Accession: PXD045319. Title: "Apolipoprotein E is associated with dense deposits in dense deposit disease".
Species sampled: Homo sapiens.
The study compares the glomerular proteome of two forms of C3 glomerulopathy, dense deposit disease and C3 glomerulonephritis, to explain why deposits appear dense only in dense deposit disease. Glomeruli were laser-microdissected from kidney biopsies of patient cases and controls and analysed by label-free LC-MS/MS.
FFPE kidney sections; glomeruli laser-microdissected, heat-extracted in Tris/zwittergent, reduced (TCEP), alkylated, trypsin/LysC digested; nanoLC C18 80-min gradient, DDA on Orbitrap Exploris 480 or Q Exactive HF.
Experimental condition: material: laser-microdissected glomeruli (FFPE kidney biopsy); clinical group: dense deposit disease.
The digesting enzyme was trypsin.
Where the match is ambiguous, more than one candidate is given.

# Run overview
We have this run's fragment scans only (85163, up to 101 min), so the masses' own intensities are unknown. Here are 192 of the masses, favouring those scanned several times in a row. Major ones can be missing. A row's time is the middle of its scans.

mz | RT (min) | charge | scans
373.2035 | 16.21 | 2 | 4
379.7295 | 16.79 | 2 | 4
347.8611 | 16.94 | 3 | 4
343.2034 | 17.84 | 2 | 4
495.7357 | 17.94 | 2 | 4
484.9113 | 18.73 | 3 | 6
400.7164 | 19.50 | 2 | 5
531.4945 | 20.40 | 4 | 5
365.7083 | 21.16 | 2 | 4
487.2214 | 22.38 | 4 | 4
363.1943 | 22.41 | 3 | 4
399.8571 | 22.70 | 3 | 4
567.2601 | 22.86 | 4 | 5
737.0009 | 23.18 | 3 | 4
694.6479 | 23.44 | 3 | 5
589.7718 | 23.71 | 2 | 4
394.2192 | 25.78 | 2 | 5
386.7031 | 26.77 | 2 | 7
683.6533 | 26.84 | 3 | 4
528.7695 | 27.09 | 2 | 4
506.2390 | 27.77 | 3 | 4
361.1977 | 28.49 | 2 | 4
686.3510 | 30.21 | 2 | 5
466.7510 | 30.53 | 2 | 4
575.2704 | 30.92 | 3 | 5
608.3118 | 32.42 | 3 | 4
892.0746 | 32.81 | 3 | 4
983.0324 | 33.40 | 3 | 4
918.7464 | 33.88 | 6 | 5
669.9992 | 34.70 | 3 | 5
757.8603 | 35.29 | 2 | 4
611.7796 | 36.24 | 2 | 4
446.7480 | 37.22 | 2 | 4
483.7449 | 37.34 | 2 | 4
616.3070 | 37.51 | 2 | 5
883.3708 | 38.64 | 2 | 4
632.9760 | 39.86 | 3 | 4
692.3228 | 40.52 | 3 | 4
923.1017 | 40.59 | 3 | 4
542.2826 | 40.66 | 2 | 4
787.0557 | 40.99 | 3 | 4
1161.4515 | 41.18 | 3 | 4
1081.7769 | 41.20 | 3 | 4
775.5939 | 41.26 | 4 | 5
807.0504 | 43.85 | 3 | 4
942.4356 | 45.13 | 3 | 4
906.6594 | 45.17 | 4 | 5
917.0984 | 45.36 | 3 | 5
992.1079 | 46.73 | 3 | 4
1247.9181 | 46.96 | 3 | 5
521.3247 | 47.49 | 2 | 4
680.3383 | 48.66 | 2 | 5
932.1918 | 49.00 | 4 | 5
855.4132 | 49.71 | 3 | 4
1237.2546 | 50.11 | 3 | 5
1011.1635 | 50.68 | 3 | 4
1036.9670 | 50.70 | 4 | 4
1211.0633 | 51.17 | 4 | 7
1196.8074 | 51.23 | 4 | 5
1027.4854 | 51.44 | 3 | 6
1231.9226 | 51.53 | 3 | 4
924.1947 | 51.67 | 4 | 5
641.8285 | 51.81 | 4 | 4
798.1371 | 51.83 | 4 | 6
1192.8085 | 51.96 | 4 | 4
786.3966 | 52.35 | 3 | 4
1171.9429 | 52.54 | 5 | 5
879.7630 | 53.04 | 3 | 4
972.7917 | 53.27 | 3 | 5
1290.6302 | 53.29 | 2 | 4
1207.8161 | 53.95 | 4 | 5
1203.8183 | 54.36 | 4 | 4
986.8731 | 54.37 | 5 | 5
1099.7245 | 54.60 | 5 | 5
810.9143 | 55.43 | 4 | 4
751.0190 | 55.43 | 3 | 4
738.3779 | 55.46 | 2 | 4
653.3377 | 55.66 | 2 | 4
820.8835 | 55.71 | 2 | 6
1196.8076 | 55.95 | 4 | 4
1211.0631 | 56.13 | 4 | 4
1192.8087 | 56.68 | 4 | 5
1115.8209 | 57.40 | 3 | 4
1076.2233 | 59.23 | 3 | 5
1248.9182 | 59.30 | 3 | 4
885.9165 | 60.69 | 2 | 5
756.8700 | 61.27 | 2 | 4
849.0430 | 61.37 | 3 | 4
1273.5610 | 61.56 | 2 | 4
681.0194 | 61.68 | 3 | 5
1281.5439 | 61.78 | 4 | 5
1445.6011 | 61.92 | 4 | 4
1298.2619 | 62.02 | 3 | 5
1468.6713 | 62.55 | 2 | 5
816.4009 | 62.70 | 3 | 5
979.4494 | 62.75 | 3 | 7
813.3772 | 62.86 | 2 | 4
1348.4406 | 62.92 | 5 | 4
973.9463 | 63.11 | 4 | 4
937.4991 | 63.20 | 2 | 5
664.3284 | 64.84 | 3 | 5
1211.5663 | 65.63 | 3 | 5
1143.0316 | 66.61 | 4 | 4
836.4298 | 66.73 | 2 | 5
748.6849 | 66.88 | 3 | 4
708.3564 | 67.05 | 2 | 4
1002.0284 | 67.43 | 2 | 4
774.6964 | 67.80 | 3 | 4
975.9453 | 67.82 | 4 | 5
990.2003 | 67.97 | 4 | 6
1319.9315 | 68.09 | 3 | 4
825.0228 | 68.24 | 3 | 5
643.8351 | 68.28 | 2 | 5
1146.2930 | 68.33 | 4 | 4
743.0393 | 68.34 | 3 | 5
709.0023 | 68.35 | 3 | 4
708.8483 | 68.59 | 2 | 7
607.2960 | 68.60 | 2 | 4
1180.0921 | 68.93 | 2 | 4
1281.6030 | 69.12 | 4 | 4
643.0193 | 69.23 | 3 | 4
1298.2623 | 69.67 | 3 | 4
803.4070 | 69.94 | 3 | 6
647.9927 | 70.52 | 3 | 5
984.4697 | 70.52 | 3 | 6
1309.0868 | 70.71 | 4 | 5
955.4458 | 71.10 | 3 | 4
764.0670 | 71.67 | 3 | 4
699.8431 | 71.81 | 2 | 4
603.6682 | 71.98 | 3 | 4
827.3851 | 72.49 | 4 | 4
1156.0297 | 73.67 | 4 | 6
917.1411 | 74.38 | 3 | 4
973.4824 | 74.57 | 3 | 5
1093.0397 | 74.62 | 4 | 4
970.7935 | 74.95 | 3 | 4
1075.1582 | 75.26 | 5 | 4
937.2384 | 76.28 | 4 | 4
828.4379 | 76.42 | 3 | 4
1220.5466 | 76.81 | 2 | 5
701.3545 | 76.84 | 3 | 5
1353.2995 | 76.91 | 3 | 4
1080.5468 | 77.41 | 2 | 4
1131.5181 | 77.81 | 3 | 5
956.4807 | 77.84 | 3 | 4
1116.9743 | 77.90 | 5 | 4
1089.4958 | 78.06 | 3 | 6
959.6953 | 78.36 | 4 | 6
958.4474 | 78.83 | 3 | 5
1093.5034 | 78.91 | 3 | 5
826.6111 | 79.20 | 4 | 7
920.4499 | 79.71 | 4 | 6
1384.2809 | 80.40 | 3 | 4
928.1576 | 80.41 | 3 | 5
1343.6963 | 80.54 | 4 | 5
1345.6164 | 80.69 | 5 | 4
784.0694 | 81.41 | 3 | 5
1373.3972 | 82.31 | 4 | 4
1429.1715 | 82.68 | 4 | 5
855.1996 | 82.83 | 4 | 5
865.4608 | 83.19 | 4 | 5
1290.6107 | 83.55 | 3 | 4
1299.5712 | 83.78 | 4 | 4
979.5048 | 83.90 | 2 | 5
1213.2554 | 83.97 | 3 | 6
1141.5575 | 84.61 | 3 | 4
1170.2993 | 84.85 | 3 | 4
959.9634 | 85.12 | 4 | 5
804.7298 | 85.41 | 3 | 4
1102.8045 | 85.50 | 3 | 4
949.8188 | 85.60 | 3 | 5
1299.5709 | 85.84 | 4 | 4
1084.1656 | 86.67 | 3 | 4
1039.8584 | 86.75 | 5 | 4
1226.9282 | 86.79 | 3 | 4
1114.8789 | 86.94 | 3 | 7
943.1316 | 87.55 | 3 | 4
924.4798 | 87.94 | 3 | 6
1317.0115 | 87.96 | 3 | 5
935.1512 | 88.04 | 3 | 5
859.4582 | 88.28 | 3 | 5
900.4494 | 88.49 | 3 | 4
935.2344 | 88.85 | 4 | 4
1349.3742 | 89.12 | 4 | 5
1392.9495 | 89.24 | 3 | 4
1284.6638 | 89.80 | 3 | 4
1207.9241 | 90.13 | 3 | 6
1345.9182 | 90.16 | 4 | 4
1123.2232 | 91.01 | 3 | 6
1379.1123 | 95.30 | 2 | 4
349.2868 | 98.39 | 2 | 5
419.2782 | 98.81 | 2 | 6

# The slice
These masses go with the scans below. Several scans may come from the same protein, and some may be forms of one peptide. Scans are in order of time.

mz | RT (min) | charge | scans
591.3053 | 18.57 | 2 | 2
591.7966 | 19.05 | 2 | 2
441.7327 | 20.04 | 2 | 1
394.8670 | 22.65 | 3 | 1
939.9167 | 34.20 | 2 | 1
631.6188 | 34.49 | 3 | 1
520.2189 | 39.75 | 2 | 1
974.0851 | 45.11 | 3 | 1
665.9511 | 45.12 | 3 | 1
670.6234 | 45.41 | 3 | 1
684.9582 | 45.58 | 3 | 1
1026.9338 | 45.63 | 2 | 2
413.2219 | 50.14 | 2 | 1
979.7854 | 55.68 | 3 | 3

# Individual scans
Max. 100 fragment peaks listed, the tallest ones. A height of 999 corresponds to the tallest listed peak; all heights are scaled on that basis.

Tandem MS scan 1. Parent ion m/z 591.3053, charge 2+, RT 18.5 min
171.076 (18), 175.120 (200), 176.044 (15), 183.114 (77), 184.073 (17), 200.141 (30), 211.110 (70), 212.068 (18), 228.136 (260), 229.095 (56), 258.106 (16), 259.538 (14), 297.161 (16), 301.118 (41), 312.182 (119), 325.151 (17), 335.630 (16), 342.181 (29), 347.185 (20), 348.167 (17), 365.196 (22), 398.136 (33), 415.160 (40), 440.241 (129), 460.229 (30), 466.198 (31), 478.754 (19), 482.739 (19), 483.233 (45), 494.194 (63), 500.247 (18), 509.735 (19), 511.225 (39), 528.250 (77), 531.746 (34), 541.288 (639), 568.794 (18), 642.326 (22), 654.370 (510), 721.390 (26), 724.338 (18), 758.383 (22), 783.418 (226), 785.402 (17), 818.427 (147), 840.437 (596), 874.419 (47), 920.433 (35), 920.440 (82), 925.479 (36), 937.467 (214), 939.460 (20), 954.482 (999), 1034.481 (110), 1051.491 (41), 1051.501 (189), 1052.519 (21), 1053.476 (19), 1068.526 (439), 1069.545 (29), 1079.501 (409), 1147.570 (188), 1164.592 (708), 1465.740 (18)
Matched peaks: 175.120 = y1, 200.141 = a2, 211.110 = b2-NH3, 228.136 = b2, 229.095 = internal NN, 301.118 = internal NGE, 312.182 = y2, 325.151 = b3-NH3, 342.181 = b3, 415.160 = internal NNGE, 440.241 = y3, 500.247 = a5, 511.225 = b5-NH3, 528.250 = b5, 541.288 = y4, 654.370 = y5, 783.418 = y6, 840.437 = y7, 954.482 = y8, 1051.491 = y9-NH3, 1068.526 = y9
Likeliest peptide: LNNGEITQHR (confidence 99%)

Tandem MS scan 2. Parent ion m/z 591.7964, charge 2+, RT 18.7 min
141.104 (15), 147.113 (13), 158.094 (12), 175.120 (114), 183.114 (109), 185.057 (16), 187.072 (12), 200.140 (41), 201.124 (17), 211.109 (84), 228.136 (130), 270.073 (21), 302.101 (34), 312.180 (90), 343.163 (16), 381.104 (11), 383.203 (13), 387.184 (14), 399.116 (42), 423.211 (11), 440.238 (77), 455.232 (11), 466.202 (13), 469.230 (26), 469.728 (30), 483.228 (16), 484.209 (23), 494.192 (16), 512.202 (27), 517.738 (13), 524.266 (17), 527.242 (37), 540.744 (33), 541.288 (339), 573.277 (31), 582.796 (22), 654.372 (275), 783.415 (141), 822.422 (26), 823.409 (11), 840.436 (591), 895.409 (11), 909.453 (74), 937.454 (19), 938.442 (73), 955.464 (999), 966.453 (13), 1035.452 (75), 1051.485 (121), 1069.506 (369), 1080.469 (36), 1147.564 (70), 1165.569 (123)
Compared with scan 1, the neutral mass is about 0.98 Da heavier. Recurring here: scan 1's b2, y1, y2, y3, y4, y5, y6 and y7. Moved by the same mass: that scan's b3 to 343.163, y8 to 955.464, y9 to 1069.506.
Matched peaks: 158.094 = y1-NH3, 175.120 = y1, 187.072 = internal GE, 200.140 = a2, 211.109 = b2-NH3, 228.136 = b2, 302.101 = internal N(deam)GE, 312.180 = y2, 343.163 = b3, 383.203 = y6-H2O^2, 423.211 = y3-NH3, 440.238 = y3, 469.230 = y8-H2O^2, 469.728 = y8-NH3^2, 512.202 = b5-NH3, 541.288 = y4, 582.796 = prec-H2O^2, 654.372 = y5, 783.415 = y6, 822.422 = y7-H2O, 823.409 = y7-NH3, 840.436 = y7, 937.454 = y8-H2O, 938.442 = y8-NH3, 955.464 = y8, 1069.506 = y9
Likeliest peptide: LNN(deam)GEITQHR (confidence 99%)

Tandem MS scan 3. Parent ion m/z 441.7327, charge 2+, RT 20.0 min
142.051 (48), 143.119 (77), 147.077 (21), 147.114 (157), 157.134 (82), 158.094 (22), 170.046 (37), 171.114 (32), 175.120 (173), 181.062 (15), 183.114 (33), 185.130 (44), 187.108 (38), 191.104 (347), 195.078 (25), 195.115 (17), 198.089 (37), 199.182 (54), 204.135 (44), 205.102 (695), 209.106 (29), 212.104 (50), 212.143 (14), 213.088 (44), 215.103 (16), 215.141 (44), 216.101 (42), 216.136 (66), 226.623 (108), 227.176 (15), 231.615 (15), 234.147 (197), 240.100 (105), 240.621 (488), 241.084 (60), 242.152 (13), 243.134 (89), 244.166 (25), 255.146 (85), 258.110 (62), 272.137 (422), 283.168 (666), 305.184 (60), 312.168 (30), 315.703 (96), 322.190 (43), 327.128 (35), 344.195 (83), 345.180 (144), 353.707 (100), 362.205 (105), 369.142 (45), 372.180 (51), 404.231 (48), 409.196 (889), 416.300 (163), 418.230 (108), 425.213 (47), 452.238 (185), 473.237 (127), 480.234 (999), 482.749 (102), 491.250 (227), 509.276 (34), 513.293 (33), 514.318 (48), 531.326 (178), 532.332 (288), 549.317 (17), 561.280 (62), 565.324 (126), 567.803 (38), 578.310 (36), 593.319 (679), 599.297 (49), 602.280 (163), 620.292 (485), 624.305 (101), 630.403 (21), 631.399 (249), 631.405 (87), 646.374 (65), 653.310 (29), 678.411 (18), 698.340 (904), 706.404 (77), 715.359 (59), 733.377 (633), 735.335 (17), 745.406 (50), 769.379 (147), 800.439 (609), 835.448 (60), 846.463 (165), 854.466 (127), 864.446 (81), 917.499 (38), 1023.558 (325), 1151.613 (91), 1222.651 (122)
Matched peaks: none
Likeliest peptide: none found

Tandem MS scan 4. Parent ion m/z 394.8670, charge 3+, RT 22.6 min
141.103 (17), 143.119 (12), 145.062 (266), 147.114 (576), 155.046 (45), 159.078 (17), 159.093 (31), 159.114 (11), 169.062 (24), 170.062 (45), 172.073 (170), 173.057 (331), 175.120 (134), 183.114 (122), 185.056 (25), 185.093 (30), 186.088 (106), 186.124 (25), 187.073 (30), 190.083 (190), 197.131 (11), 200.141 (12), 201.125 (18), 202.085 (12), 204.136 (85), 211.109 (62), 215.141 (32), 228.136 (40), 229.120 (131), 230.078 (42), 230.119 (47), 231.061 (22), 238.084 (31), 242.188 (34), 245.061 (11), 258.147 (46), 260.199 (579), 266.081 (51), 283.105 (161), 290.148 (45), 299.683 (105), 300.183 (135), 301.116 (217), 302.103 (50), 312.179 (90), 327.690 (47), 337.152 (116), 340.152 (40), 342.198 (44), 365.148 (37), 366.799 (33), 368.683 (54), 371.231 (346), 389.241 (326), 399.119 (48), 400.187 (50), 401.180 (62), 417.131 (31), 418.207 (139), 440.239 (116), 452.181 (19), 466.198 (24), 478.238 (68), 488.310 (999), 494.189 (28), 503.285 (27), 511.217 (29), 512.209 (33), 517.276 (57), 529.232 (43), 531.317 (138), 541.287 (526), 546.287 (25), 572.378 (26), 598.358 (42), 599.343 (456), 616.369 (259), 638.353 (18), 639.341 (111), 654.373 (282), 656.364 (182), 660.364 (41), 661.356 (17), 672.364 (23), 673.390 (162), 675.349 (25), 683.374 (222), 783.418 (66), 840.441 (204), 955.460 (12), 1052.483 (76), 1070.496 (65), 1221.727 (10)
The same neutral mass as scan 2, at another charge, but 4 min later. Shared peaks include that scan's y1, y2, y3, y4, y5, y6, y7 and y8.
Matched peaks: 175.120 = y1, 200.141 = a2, 211.109 = b2-NH3, 228.136 = b2, 312.179 = y2, 327.690 = y5^2, 400.187 = b4, 440.239 = y3, 478.238 = y8^2, 511.217 = b5-H2O, 512.209 = b5-NH3, 529.232 = b5, 541.287 = y4, 654.373 = y5, 783.418 = y6, 840.441 = y7, 955.460 = y8, 1052.483 = y9-NH3
Likeliest peptide: LNN(deam)GEITQHR (confidence 99%)

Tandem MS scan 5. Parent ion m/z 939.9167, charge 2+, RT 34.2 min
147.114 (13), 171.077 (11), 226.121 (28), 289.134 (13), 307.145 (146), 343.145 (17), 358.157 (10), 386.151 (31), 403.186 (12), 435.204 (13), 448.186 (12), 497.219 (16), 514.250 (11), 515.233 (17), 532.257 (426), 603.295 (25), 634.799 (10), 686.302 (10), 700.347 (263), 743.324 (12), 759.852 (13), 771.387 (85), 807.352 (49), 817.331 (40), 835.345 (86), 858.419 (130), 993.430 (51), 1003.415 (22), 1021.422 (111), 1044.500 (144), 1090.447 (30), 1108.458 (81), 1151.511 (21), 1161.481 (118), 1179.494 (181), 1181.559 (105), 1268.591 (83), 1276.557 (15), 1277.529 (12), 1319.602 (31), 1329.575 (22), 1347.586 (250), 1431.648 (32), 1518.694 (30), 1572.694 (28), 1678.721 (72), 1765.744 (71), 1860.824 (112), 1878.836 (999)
Matched peaks: 147.114 = y1, 226.121 = internal PQ, 289.134 = y2-H2O, 307.145 = y2, 343.145 = b3-H2O, 386.151 = internal PQC(cam), 435.204 = y3, 448.186 = b4, 514.250 = y4-H2O, 515.233 = y4-NH3, 532.257 = y4, 603.295 = y5, 634.799 = y11^2, 700.347 = y6, 759.852 = y13^2, 771.387 = y7, 807.352 = a7, 817.331 = b7-H2O, 835.345 = b7, 858.419 = y8, 993.430 = a8, 1003.415 = b8-H2O, 1021.422 = b8, 1044.500 = y9, 1090.447 = b9-H2O, 1108.458 = b9, 1161.481 = b10-H2O, 1179.494 = b10, 1181.559 = y10, 1268.591 = y11, 1276.557 = b11, 1329.575 = b12-H2O, 1347.586 = b12, 1431.648 = y12, 1518.694 = y13, 1572.694 = b14, 1678.721 = y14, 1765.744 = y15, 1878.836 = prec
Likeliest peptide: LSC(cam)SYSHWSAPAPQC(cam)K (confidence 99%)

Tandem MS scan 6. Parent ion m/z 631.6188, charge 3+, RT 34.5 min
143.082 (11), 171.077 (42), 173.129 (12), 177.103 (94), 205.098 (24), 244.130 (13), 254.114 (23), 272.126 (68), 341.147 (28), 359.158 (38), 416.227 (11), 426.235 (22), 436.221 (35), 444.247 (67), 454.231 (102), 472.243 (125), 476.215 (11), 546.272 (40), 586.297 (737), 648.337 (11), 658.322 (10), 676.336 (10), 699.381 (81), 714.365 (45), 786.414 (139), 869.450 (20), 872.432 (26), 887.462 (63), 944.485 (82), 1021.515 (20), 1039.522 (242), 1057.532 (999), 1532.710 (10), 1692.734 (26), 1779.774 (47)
Matched peaks: 173.129 = a2, 546.272 = y4, 714.365 = y6, 872.432 = y8, 1532.710 = y13, 1692.734 = y14, 1779.774 = y15
Likeliest peptide: LSC(cam)SYSHWSAPAPQC(pam)K (confidence 35%) or something else (confidence 65%)

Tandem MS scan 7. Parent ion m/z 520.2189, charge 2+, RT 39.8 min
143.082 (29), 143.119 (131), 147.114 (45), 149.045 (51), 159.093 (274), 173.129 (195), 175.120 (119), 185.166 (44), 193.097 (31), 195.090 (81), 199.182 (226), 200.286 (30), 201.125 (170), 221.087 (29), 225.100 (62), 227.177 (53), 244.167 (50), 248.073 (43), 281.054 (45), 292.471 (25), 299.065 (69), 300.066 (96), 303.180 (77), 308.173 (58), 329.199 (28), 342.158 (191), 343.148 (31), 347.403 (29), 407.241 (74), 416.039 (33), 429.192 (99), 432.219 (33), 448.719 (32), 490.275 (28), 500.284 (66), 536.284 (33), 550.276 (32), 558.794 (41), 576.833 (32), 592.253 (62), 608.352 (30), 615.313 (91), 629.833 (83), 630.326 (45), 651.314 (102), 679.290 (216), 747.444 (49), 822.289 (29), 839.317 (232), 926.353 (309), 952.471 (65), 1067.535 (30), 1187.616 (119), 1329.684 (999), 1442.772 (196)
Compared with scan 5, this peptide measures about 839.40 Da lighter. Moved by the same mass: that scan's y10 to 342.158 (y2 here), y11 to 429.192 (y3 here), y12 to 592.253 (y4 here), y13 to 679.290 (y5 here), y14 to 839.317 (y6 here).
Matched peaks: 159.093 = immonium W, 173.129 = a2, 201.125 = b2, 342.158 = y2, 343.148 = b3-H2O, 429.192 = y3, 592.253 = y4, 679.290 = y5, 839.317 = y6, 926.353 = y7
Likeliest peptide: LSC(cam)SYSHW (confidence 99%)

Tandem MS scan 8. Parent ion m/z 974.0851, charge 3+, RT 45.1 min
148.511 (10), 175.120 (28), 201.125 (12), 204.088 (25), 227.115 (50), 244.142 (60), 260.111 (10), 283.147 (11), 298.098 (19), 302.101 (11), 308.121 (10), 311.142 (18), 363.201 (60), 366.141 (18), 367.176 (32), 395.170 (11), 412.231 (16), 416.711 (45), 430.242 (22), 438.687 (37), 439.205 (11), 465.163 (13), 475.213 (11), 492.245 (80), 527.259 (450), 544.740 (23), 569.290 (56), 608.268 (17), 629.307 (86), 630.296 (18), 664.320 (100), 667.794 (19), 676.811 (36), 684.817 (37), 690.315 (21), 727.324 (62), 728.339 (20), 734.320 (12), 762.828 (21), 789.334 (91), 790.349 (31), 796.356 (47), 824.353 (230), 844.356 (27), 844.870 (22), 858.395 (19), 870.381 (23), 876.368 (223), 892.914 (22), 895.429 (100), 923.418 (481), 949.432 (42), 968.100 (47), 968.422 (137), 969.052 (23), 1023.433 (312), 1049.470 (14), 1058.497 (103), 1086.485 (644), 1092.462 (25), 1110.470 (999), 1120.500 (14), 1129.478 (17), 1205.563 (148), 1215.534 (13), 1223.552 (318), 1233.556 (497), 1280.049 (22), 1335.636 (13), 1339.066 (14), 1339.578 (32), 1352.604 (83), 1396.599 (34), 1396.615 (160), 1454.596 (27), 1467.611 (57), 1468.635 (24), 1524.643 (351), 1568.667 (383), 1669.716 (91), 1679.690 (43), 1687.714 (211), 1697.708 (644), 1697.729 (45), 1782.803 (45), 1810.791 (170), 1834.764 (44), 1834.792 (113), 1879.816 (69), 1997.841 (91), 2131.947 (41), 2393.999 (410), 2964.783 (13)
Matched peaks: 175.120 = y1, 201.125 = internal IS, 227.115 = b2-NH3, 244.142 = b2, 283.147 = internal YF-CO, 298.098 = internal HC(cam), 302.101 = internal GDE, 311.142 = internal YF, 363.201 = y3, 395.170 = y6^2, 412.231 = b4, 438.687 = y7^2, 465.163 = internal YGDE, 475.213 = y4-NH3, 492.245 = y4, 527.259 = b5, 608.268 = b10-H2O^2, 629.307 = y5, 664.320 = b6, 667.794 = y11-H2O^2, 676.811 = y11^2, 727.324 = b12^2, 734.320 = y12^2, 762.828 = y13^2, 789.334 = y6, 796.356 = a7, 824.353 = b7, 844.356 = y14^2, 876.368 = y7, 895.429 = a8, 923.418 = b8, 968.422 = prec-NH3^3, 1023.433 = y8, 1086.485 = b9, 1092.462 = y9-H2O, 1110.470 = y9, 1205.563 = a10, 1215.534 = b10-H2O, 1223.552 = y10, 1233.556 = b10, 1339.066 = y22^2, 1339.578 = y22^2+i, 1352.604 = y11, 1396.615 = b11, 1467.611 = y12, 1524.643 = y13, 1568.667 = b13, 1669.716 = y14-H2O, 1679.690 = b14-H2O, 1687.714 = y14, 1697.708 = b14, 1782.803 = a15, 1810.791 = b15, 1834.764 = y15, 1879.816 = b16-H2O, 1997.841 = y16, 2131.947 = b18, 2393.999 = y19
Likeliest peptide: SRPAN(deam)HC(cam)VYFYGDEISFSC(cam)HETSR (confidence 99%)

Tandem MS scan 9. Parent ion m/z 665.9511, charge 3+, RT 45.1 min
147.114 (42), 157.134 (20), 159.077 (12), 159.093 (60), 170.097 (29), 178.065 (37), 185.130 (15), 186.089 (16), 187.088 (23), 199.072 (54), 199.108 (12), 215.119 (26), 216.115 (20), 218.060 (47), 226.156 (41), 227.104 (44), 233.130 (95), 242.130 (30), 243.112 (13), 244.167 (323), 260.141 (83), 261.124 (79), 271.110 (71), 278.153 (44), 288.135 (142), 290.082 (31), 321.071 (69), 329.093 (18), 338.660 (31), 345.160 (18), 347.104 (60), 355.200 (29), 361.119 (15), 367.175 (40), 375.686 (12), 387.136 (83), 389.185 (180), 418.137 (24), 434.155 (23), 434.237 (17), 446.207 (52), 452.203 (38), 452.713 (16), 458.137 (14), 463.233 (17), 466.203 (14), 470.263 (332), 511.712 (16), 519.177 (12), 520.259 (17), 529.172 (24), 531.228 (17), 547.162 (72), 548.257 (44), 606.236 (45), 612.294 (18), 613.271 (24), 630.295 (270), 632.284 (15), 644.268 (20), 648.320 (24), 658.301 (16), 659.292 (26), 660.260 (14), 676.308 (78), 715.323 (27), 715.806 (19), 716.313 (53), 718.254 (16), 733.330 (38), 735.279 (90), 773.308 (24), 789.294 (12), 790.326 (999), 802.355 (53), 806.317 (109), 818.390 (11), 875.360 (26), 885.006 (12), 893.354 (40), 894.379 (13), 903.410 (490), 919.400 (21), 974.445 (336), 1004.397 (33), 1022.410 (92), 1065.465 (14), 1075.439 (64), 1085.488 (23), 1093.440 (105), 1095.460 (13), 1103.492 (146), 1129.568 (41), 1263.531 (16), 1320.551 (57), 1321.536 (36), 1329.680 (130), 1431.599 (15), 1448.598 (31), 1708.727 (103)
Matched peaks: 147.114 = y1, 157.134 = internal AL-CO, 159.093 = immonium W, 185.130 = internal AL, 186.089 = internal QG, 199.108 = internal TP, 218.060 = internal GC(cam), 226.156 = y2-H2O, 227.104 = internal PE, 233.130 = internal PY-CO, 244.167 = y2, 260.141 = a2, 261.124 = internal PY, 288.135 = b2, 290.082 = internal C(cam)E, 321.071 = internal C(cam)C(cam), 329.093 = internal GC(cam)E-H2O, 345.160 = internal ALC(cam), 347.104 = internal GC(cam)E, 355.200 = y3-H2O, 361.119 = internal C(cam)EA, 367.175 = b3-H2O, 387.136 = internal C(cam)PE, 389.185 = internal PYQ, 434.155 = internal LC(cam)C(cam), 446.207 = internal PYQG, 452.203 = y7^2, 470.263 = y4, 520.259 = a4, 548.257 = b4, 606.236 = internal PYQGC(cam), 613.271 = y5-NH3, 630.295 = y5, 648.320 = a5, 658.301 = b5-H2O, 659.292 = b5-NH3, 676.308 = b5, 715.323 = b6-H2O, 715.806 = y12-H2O^2, 716.313 = b6-NH3, 733.330 = b6, 735.279 = internal PYQGC(cam)E, 773.308 = y6-NH3, 790.326 = y6, 875.360 = b7-H2O, 893.354 = b7, 903.410 = y7, 974.445 = y8, 1004.397 = b8-H2O, 1022.410 = b8, 1075.439 = b9-H2O, 1085.488 = y9-H2O, 1093.440 = b9, 1103.492 = y9, 1263.531 = y10, 1320.551 = y11, 1431.599 = y12-NH3, 1448.598 = y12, 1708.727 = y14
Likeliest peptide: WTPYQGC(cam)EALC(cam)C(cam)PEPK (confidence 99%)

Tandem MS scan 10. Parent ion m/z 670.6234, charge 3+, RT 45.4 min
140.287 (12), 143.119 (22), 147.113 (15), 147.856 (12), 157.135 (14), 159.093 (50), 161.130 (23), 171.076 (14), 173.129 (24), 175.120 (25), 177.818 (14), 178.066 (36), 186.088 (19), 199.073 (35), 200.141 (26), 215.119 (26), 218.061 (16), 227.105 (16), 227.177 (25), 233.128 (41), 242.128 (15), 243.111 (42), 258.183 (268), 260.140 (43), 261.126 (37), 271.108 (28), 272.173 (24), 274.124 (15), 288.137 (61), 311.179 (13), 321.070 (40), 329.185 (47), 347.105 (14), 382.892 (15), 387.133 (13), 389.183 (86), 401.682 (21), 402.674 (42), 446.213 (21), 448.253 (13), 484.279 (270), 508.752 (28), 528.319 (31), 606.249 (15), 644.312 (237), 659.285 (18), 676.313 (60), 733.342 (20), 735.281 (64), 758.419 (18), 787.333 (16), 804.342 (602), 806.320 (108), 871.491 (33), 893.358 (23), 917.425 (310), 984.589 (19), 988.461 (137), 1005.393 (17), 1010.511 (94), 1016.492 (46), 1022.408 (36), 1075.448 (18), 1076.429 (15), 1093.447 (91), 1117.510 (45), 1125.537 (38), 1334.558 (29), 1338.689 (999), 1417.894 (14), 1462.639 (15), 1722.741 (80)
Compared with scan 9, this peptide measures about 14.02 Da heavier. The peaks in common include scan 9's b2, b5, b6, b7, b8 and b9. Shifted by that mass: that scan's y1 to 161.130, y2 to 258.183, y4 to 484.279, y5 to 644.312, y6 to 804.342.
Matched peaks: 143.119 = y1-H2O, 159.093 = immonium W, 161.130 = y1, 186.088 = internal QG, 218.061 = internal GC(cam), 227.105 = internal PE, 233.128 = internal PY-CO, 258.183 = y2, 260.140 = a2, 261.126 = internal PY, 274.124 = internal LC(cam), 288.137 = b2, 321.070 = internal C(cam)C(cam), 347.105 = internal GC(cam)E, 387.133 = internal C(cam)PE, 389.183 = internal PYQ, 402.674 = y6^2, 484.279 = y4, 644.312 = y5, 659.285 = b5-NH3, 676.313 = b5, 733.342 = b6, 735.281 = internal PYQGC(cam)E, 804.342 = y6, 893.358 = b7, 917.425 = y7, 988.461 = y8, 1005.393 = b8-NH3, 1022.408 = b8, 1075.448 = b9-H2O, 1076.429 = b9-NH3, 1093.447 = b9, 1117.510 = y9, 1334.558 = y11, 1462.639 = y12, 1722.741 = y14
Likeliest peptide: WTPYQGC(cam)EALC(cam)C(cam)PEPK(me) (confidence 90%)

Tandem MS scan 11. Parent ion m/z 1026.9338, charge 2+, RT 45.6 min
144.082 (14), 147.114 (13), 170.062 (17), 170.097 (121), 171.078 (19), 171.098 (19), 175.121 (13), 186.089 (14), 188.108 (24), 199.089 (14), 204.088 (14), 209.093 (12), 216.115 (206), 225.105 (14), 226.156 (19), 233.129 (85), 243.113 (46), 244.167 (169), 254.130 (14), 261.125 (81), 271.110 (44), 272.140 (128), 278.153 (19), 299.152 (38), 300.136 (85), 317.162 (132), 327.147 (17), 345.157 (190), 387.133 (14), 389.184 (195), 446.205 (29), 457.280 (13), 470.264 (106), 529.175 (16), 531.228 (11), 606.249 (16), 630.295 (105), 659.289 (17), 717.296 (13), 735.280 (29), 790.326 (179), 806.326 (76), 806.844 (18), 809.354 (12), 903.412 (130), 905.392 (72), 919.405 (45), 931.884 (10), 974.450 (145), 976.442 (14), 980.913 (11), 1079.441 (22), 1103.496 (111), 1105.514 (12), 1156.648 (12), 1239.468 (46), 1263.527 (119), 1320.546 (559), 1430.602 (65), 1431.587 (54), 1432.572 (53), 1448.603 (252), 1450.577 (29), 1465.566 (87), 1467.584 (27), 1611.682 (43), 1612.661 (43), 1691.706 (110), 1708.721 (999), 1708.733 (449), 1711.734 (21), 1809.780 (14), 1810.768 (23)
Against scan 9, the neutral mass is about 57.02 Da heavier. Shared peaks include that scan's y6, y7, y8, y9, y10, y11, y12 and y14. Shifted by that mass: scan 9's b2 to 345.157, b8 to 1079.441.
Matched peaks: 147.114 = y1, 186.089 = internal QG, 216.115 = a1, 226.156 = y2-H2O, 233.129 = internal PY-CO, 244.167 = y2, 261.125 = internal PY, 317.162 = a2, 327.147 = b2-H2O, 345.157 = b2, 387.133 = internal C(cam)PE, 389.184 = internal PYQ, 446.205 = internal PYQG, 470.264 = y4, 630.295 = y5, 735.280 = internal PYQGC(cam)E, 790.326 = y6, 903.412 = y7, 905.392 = y15^2, 974.450 = y8, 1079.441 = b8, 1103.496 = y9, 1263.527 = y10, 1320.546 = y11, 1430.602 = y12-H2O, 1431.587 = y12-NH3, 1448.603 = y12, 1611.682 = y13, 1691.706 = y14-NH3, 1708.721 = y14, 1809.780 = y15
Likeliest peptide: (cam)-WTPYQGC(cam)EALC(cam)C(cam)PEPK (confidence 85%) or something else (confidence 15%)

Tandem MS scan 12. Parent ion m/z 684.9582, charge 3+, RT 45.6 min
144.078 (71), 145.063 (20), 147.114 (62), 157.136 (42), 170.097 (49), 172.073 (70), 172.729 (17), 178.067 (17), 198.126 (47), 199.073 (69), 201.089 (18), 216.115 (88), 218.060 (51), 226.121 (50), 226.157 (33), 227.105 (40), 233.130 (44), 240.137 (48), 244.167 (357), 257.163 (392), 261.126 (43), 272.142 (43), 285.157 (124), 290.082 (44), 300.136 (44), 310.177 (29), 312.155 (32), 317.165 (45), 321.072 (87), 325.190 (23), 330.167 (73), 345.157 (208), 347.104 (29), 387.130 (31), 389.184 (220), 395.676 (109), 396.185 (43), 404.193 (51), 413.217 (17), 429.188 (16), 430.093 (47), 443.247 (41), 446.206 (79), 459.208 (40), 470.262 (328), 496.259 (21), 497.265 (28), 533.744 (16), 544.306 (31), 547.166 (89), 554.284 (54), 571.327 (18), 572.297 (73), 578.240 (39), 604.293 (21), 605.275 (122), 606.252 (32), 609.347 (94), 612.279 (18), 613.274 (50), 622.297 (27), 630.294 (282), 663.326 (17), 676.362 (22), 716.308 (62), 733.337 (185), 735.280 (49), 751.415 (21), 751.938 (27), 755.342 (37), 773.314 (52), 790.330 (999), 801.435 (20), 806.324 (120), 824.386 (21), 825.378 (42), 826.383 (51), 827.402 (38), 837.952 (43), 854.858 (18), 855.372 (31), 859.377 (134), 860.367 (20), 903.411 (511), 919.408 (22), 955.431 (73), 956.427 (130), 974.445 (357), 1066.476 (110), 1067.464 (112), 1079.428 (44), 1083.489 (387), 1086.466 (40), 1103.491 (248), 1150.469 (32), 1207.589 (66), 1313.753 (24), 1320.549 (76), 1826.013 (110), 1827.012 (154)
Same neutral mass as scan 11, at another charge and at about the same time. The peaks in common include scan 11's y2, y4, y5, y6, y7, y8, y9 and y11.
Matched peaks: 147.114 = y1, 201.089 = internal EA, 216.115 = a1, 218.060 = internal GC(cam), 226.157 = y2-H2O, 227.105 = internal PE, 233.130 = internal PY-CO, 244.167 = y2, 261.126 = internal PY, 290.082 = internal C(cam)E, 317.165 = a2, 321.072 = internal C(cam)C(cam), 345.157 = b2, 347.104 = internal GC(cam)E, 389.184 = internal PYQ, 446.206 = internal PYQG, 470.262 = y4, 547.166 = internal C(cam)C(cam)PE, 605.275 = b4, 612.279 = y5-H2O, 613.274 = y5-NH3, 630.294 = y5, 716.308 = b5-NH3, 733.337 = b5, 735.280 = internal PYQGC(cam)E, 790.330 = y6, 854.858 = y14^2, 903.411 = y7, 956.427 = y8-H2O, 974.445 = y8, 1079.428 = b8, 1086.466 = y9-NH3, 1103.491 = y9, 1150.469 = b9, 1320.549 = y11
Likeliest peptide: (cam)-WTPYQGC(cam)EALC(cam)C(cam)PEPK (confidence 70%) or something else (confidence 30%)

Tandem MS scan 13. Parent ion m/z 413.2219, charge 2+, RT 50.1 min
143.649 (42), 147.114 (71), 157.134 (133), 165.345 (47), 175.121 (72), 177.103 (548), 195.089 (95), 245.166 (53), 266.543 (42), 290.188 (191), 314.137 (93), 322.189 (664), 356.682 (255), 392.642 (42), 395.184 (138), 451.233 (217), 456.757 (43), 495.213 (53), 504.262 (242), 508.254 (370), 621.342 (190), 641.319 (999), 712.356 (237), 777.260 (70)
Matched peaks: 147.114 = y1, 157.134 = a2, 195.089 = internal HG, 322.189 = b3, 356.682 = y6^2, 495.213 = internal HGHY, 504.262 = y4, 641.319 = y5, 712.356 = y6
Likeliest peptide: IAHGHYK (confidence 95%)

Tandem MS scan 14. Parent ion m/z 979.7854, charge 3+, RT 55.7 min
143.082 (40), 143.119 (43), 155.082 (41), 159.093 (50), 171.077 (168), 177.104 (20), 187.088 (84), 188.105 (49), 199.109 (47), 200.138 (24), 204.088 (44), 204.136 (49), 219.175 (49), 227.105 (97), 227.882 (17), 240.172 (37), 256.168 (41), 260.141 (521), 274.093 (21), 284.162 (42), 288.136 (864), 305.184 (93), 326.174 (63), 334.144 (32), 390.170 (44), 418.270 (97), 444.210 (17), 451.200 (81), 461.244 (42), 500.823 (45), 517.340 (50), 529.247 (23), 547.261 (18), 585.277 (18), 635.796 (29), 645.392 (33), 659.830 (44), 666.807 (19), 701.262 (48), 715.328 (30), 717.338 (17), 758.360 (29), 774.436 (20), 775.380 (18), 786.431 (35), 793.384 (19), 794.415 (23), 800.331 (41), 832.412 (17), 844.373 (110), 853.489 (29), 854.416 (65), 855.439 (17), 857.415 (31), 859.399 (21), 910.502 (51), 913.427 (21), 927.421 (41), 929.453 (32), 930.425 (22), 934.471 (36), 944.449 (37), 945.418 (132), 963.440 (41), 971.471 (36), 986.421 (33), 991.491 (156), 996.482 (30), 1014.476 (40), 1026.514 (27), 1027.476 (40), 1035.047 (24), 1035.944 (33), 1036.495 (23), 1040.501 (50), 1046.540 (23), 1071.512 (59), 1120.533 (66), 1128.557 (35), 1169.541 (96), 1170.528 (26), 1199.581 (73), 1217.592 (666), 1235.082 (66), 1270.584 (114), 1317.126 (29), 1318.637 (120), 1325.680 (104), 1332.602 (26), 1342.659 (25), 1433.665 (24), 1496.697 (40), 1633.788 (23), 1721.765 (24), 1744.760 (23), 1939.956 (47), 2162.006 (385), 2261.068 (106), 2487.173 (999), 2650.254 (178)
Matched peaks: 159.093 = immonium W, 199.109 = internal TP, 204.136 = y2, 227.105 = internal PE, 240.172 = internal PK(me), 260.141 = a2, 288.136 = b2, 305.184 = y3, 326.174 = internal PEV, 390.170 = internal YPE, 418.270 = y4, 451.200 = b3, 517.340 = y5, 529.247 = internal PK(me)C(cam)E, 645.392 = y6, 659.830 = y12^2, 701.262 = internal PEGC(cam)EQ, 715.328 = y13-H2O^2, 758.360 = b6-H2O, 774.436 = y7, 844.373 = internal PK(me)C(cam)EWE, 934.471 = y8, 991.491 = y9, 1120.533 = y10, 1199.581 = y11-H2O, 1217.592 = y11, 1235.082 = y21-H2O^2, 1318.637 = y12, 2162.006 = y18, 2261.068 = y19, 2487.173 = y21, 2650.254 = y22
Likeliest peptide: TWYPEVPK(me)C(cam)EWETPEGC(cam)EQVLTGK (confidence 65%) or TWYPEVPKC(cam)E(me)WETPEGC(cam)EQVLTGK (confidence 15%) or TWYPEVPKC(cam)EWE(me)TPEGC(cam)EQVLTGK (confidence 5%) or something else (confidence 15%)
Localization is not certain.

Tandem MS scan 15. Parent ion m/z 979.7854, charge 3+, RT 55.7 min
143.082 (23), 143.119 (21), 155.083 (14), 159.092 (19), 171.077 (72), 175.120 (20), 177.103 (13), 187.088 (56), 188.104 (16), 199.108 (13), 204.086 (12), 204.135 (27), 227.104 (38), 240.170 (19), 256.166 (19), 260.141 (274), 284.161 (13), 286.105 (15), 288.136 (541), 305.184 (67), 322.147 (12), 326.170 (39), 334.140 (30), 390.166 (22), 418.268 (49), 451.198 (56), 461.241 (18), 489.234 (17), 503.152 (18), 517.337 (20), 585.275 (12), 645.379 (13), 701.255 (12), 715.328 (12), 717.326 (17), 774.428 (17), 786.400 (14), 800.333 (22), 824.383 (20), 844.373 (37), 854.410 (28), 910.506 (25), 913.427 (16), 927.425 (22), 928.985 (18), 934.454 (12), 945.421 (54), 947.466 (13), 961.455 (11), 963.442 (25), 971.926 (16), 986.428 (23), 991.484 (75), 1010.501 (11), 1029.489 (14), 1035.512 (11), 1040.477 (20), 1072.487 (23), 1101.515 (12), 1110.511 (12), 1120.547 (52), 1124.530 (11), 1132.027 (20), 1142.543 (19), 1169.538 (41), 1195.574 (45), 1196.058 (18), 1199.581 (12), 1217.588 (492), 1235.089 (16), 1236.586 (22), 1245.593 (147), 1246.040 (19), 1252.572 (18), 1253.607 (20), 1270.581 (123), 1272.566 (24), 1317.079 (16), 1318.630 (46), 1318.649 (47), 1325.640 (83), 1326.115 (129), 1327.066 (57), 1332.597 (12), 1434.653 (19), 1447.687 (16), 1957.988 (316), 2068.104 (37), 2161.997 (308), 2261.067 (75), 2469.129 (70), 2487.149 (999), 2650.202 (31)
Matched peaks: 159.092 = immonium W, 199.108 = internal TP, 204.135 = y2, 227.104 = internal PE, 240.170 = internal PK(me), 260.141 = a2, 288.136 = b2, 305.184 = y3, 326.170 = internal PEV, 390.166 = internal YPE, 418.268 = y4, 451.198 = b3, 489.234 = internal YPEV, 517.337 = y5, 701.255 = internal PEGC(cam)EQ, 715.328 = y13-H2O^2, 774.428 = y7, 844.373 = internal PK(me)C(cam)EWE, 934.454 = y8, 991.484 = y9, 1072.487 = y18-H2O^2, 1120.547 = y10, 1195.574 = y20^2, 1199.581 = y11-H2O, 1217.588 = y11, 1235.089 = y21-H2O^2, 1317.079 = b21^2, 1318.630 = y12, 1447.687 = y13, 2161.997 = y18, 2261.067 = y19, 2469.129 = y21-H2O, 2487.149 = y21, 2650.202 = y22
Likeliest peptide: TWYPEVPK(me)C(cam)EWETPEGC(cam)EQVLTGK (confidence 60%) or TWYPEVPKC(cam)E(me)WETPEGC(cam)EQVLTGK (confidence 15%) or TWYPEVPKC(cam)EWE(me)TPEGC(cam)EQVLTGK (confidence 10%) or something else (confidence 15%)
Localization is not certain.

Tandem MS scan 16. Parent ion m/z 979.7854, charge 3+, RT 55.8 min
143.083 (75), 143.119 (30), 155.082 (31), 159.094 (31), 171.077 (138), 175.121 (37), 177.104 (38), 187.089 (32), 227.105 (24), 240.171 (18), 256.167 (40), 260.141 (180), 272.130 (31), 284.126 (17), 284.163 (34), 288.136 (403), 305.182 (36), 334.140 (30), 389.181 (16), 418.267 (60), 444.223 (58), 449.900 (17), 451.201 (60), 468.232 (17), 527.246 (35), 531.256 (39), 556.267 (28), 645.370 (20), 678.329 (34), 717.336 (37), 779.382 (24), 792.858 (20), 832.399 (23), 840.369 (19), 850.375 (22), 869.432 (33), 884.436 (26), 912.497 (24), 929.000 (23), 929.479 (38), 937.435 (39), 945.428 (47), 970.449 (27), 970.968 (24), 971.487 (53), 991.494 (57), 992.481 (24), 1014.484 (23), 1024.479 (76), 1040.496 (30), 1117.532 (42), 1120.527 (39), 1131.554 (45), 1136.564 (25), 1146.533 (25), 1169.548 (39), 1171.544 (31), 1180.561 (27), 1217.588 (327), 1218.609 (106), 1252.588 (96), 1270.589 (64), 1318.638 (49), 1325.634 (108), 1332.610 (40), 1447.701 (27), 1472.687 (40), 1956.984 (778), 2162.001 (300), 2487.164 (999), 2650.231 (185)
Matched peaks: 159.094 = immonium W, 227.105 = internal PE, 240.171 = internal PK(me), 260.141 = a2, 284.126 = internal PEG, 288.136 = b2, 305.182 = y3, 418.267 = y4, 451.201 = b3, 991.494 = y9, 1120.527 = y10, 1217.588 = y11, 1318.638 = y12, 1472.687 = b11-H2O, 2162.001 = y18, 2487.164 = y21, 2650.231 = y22
Likeliest peptide: TWYPEVPK(me)C(cam)EWETPEGC(cam)EQVLTGK (confidence 30%) or TWYPEVPKC(cam)E(me)WETPEGC(cam)EQVLTGK (confidence 5%) or something else (confidence 65%)
Localization is not certain.

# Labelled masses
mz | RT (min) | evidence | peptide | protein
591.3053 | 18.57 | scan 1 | LNNGEITQHR | C4BPA
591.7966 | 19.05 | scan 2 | LNN(deam)GEITQHR | C4BPA
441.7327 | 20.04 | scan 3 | unlabelled | -
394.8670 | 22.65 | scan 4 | LNN(deam)GEITQHR | C4BPA
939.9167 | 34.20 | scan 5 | LSC(cam)SYSHWSAPAPQC(cam)K | C4BPA
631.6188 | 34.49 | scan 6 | LSC(cam)SYSHWSAPAPQC(pam)K (only a guess) | C4BPA, if the peptide is right
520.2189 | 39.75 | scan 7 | LSC(cam)SYSHW | C4BPA
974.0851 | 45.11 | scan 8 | SRPAN(deam)HC(cam)VYFYGDEISFSC(cam)HETSR | C4BPA
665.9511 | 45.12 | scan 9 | WTPYQGC(cam)EALC(cam)C(cam)PEPK | C4BPA
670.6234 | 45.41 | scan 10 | WTPYQGC(cam)EALC(cam)C(cam)PEPK(me) | C4BPA
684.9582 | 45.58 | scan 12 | (cam)-WTPYQGC(cam)EALC(cam)C(cam)PEPK (uncertain) | C4BPA, if the peptide is right
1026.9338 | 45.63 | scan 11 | (cam)-WTPYQGC(cam)EALC(cam)C(cam)PEPK | C4BPA
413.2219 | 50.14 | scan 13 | IAHGHYK | C4BPA
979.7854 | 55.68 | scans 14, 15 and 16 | TWYPEVPK(me)C(cam)EWETPEGC(cam)EQVLTGK (site uncertain) | C4BPA

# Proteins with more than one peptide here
- Scans 1, 2, 4, 5, 7, 8, 9, 10, 11, 13, 14 and 15: 7 peptides of C4b-binding protein alpha chain (C4BPA, P04003). These scans cover residues 354-379, 381-404, 432-438, 466-481 and 530-553 of its 597 residues. Scans 6, 12 and 16 may belong here too.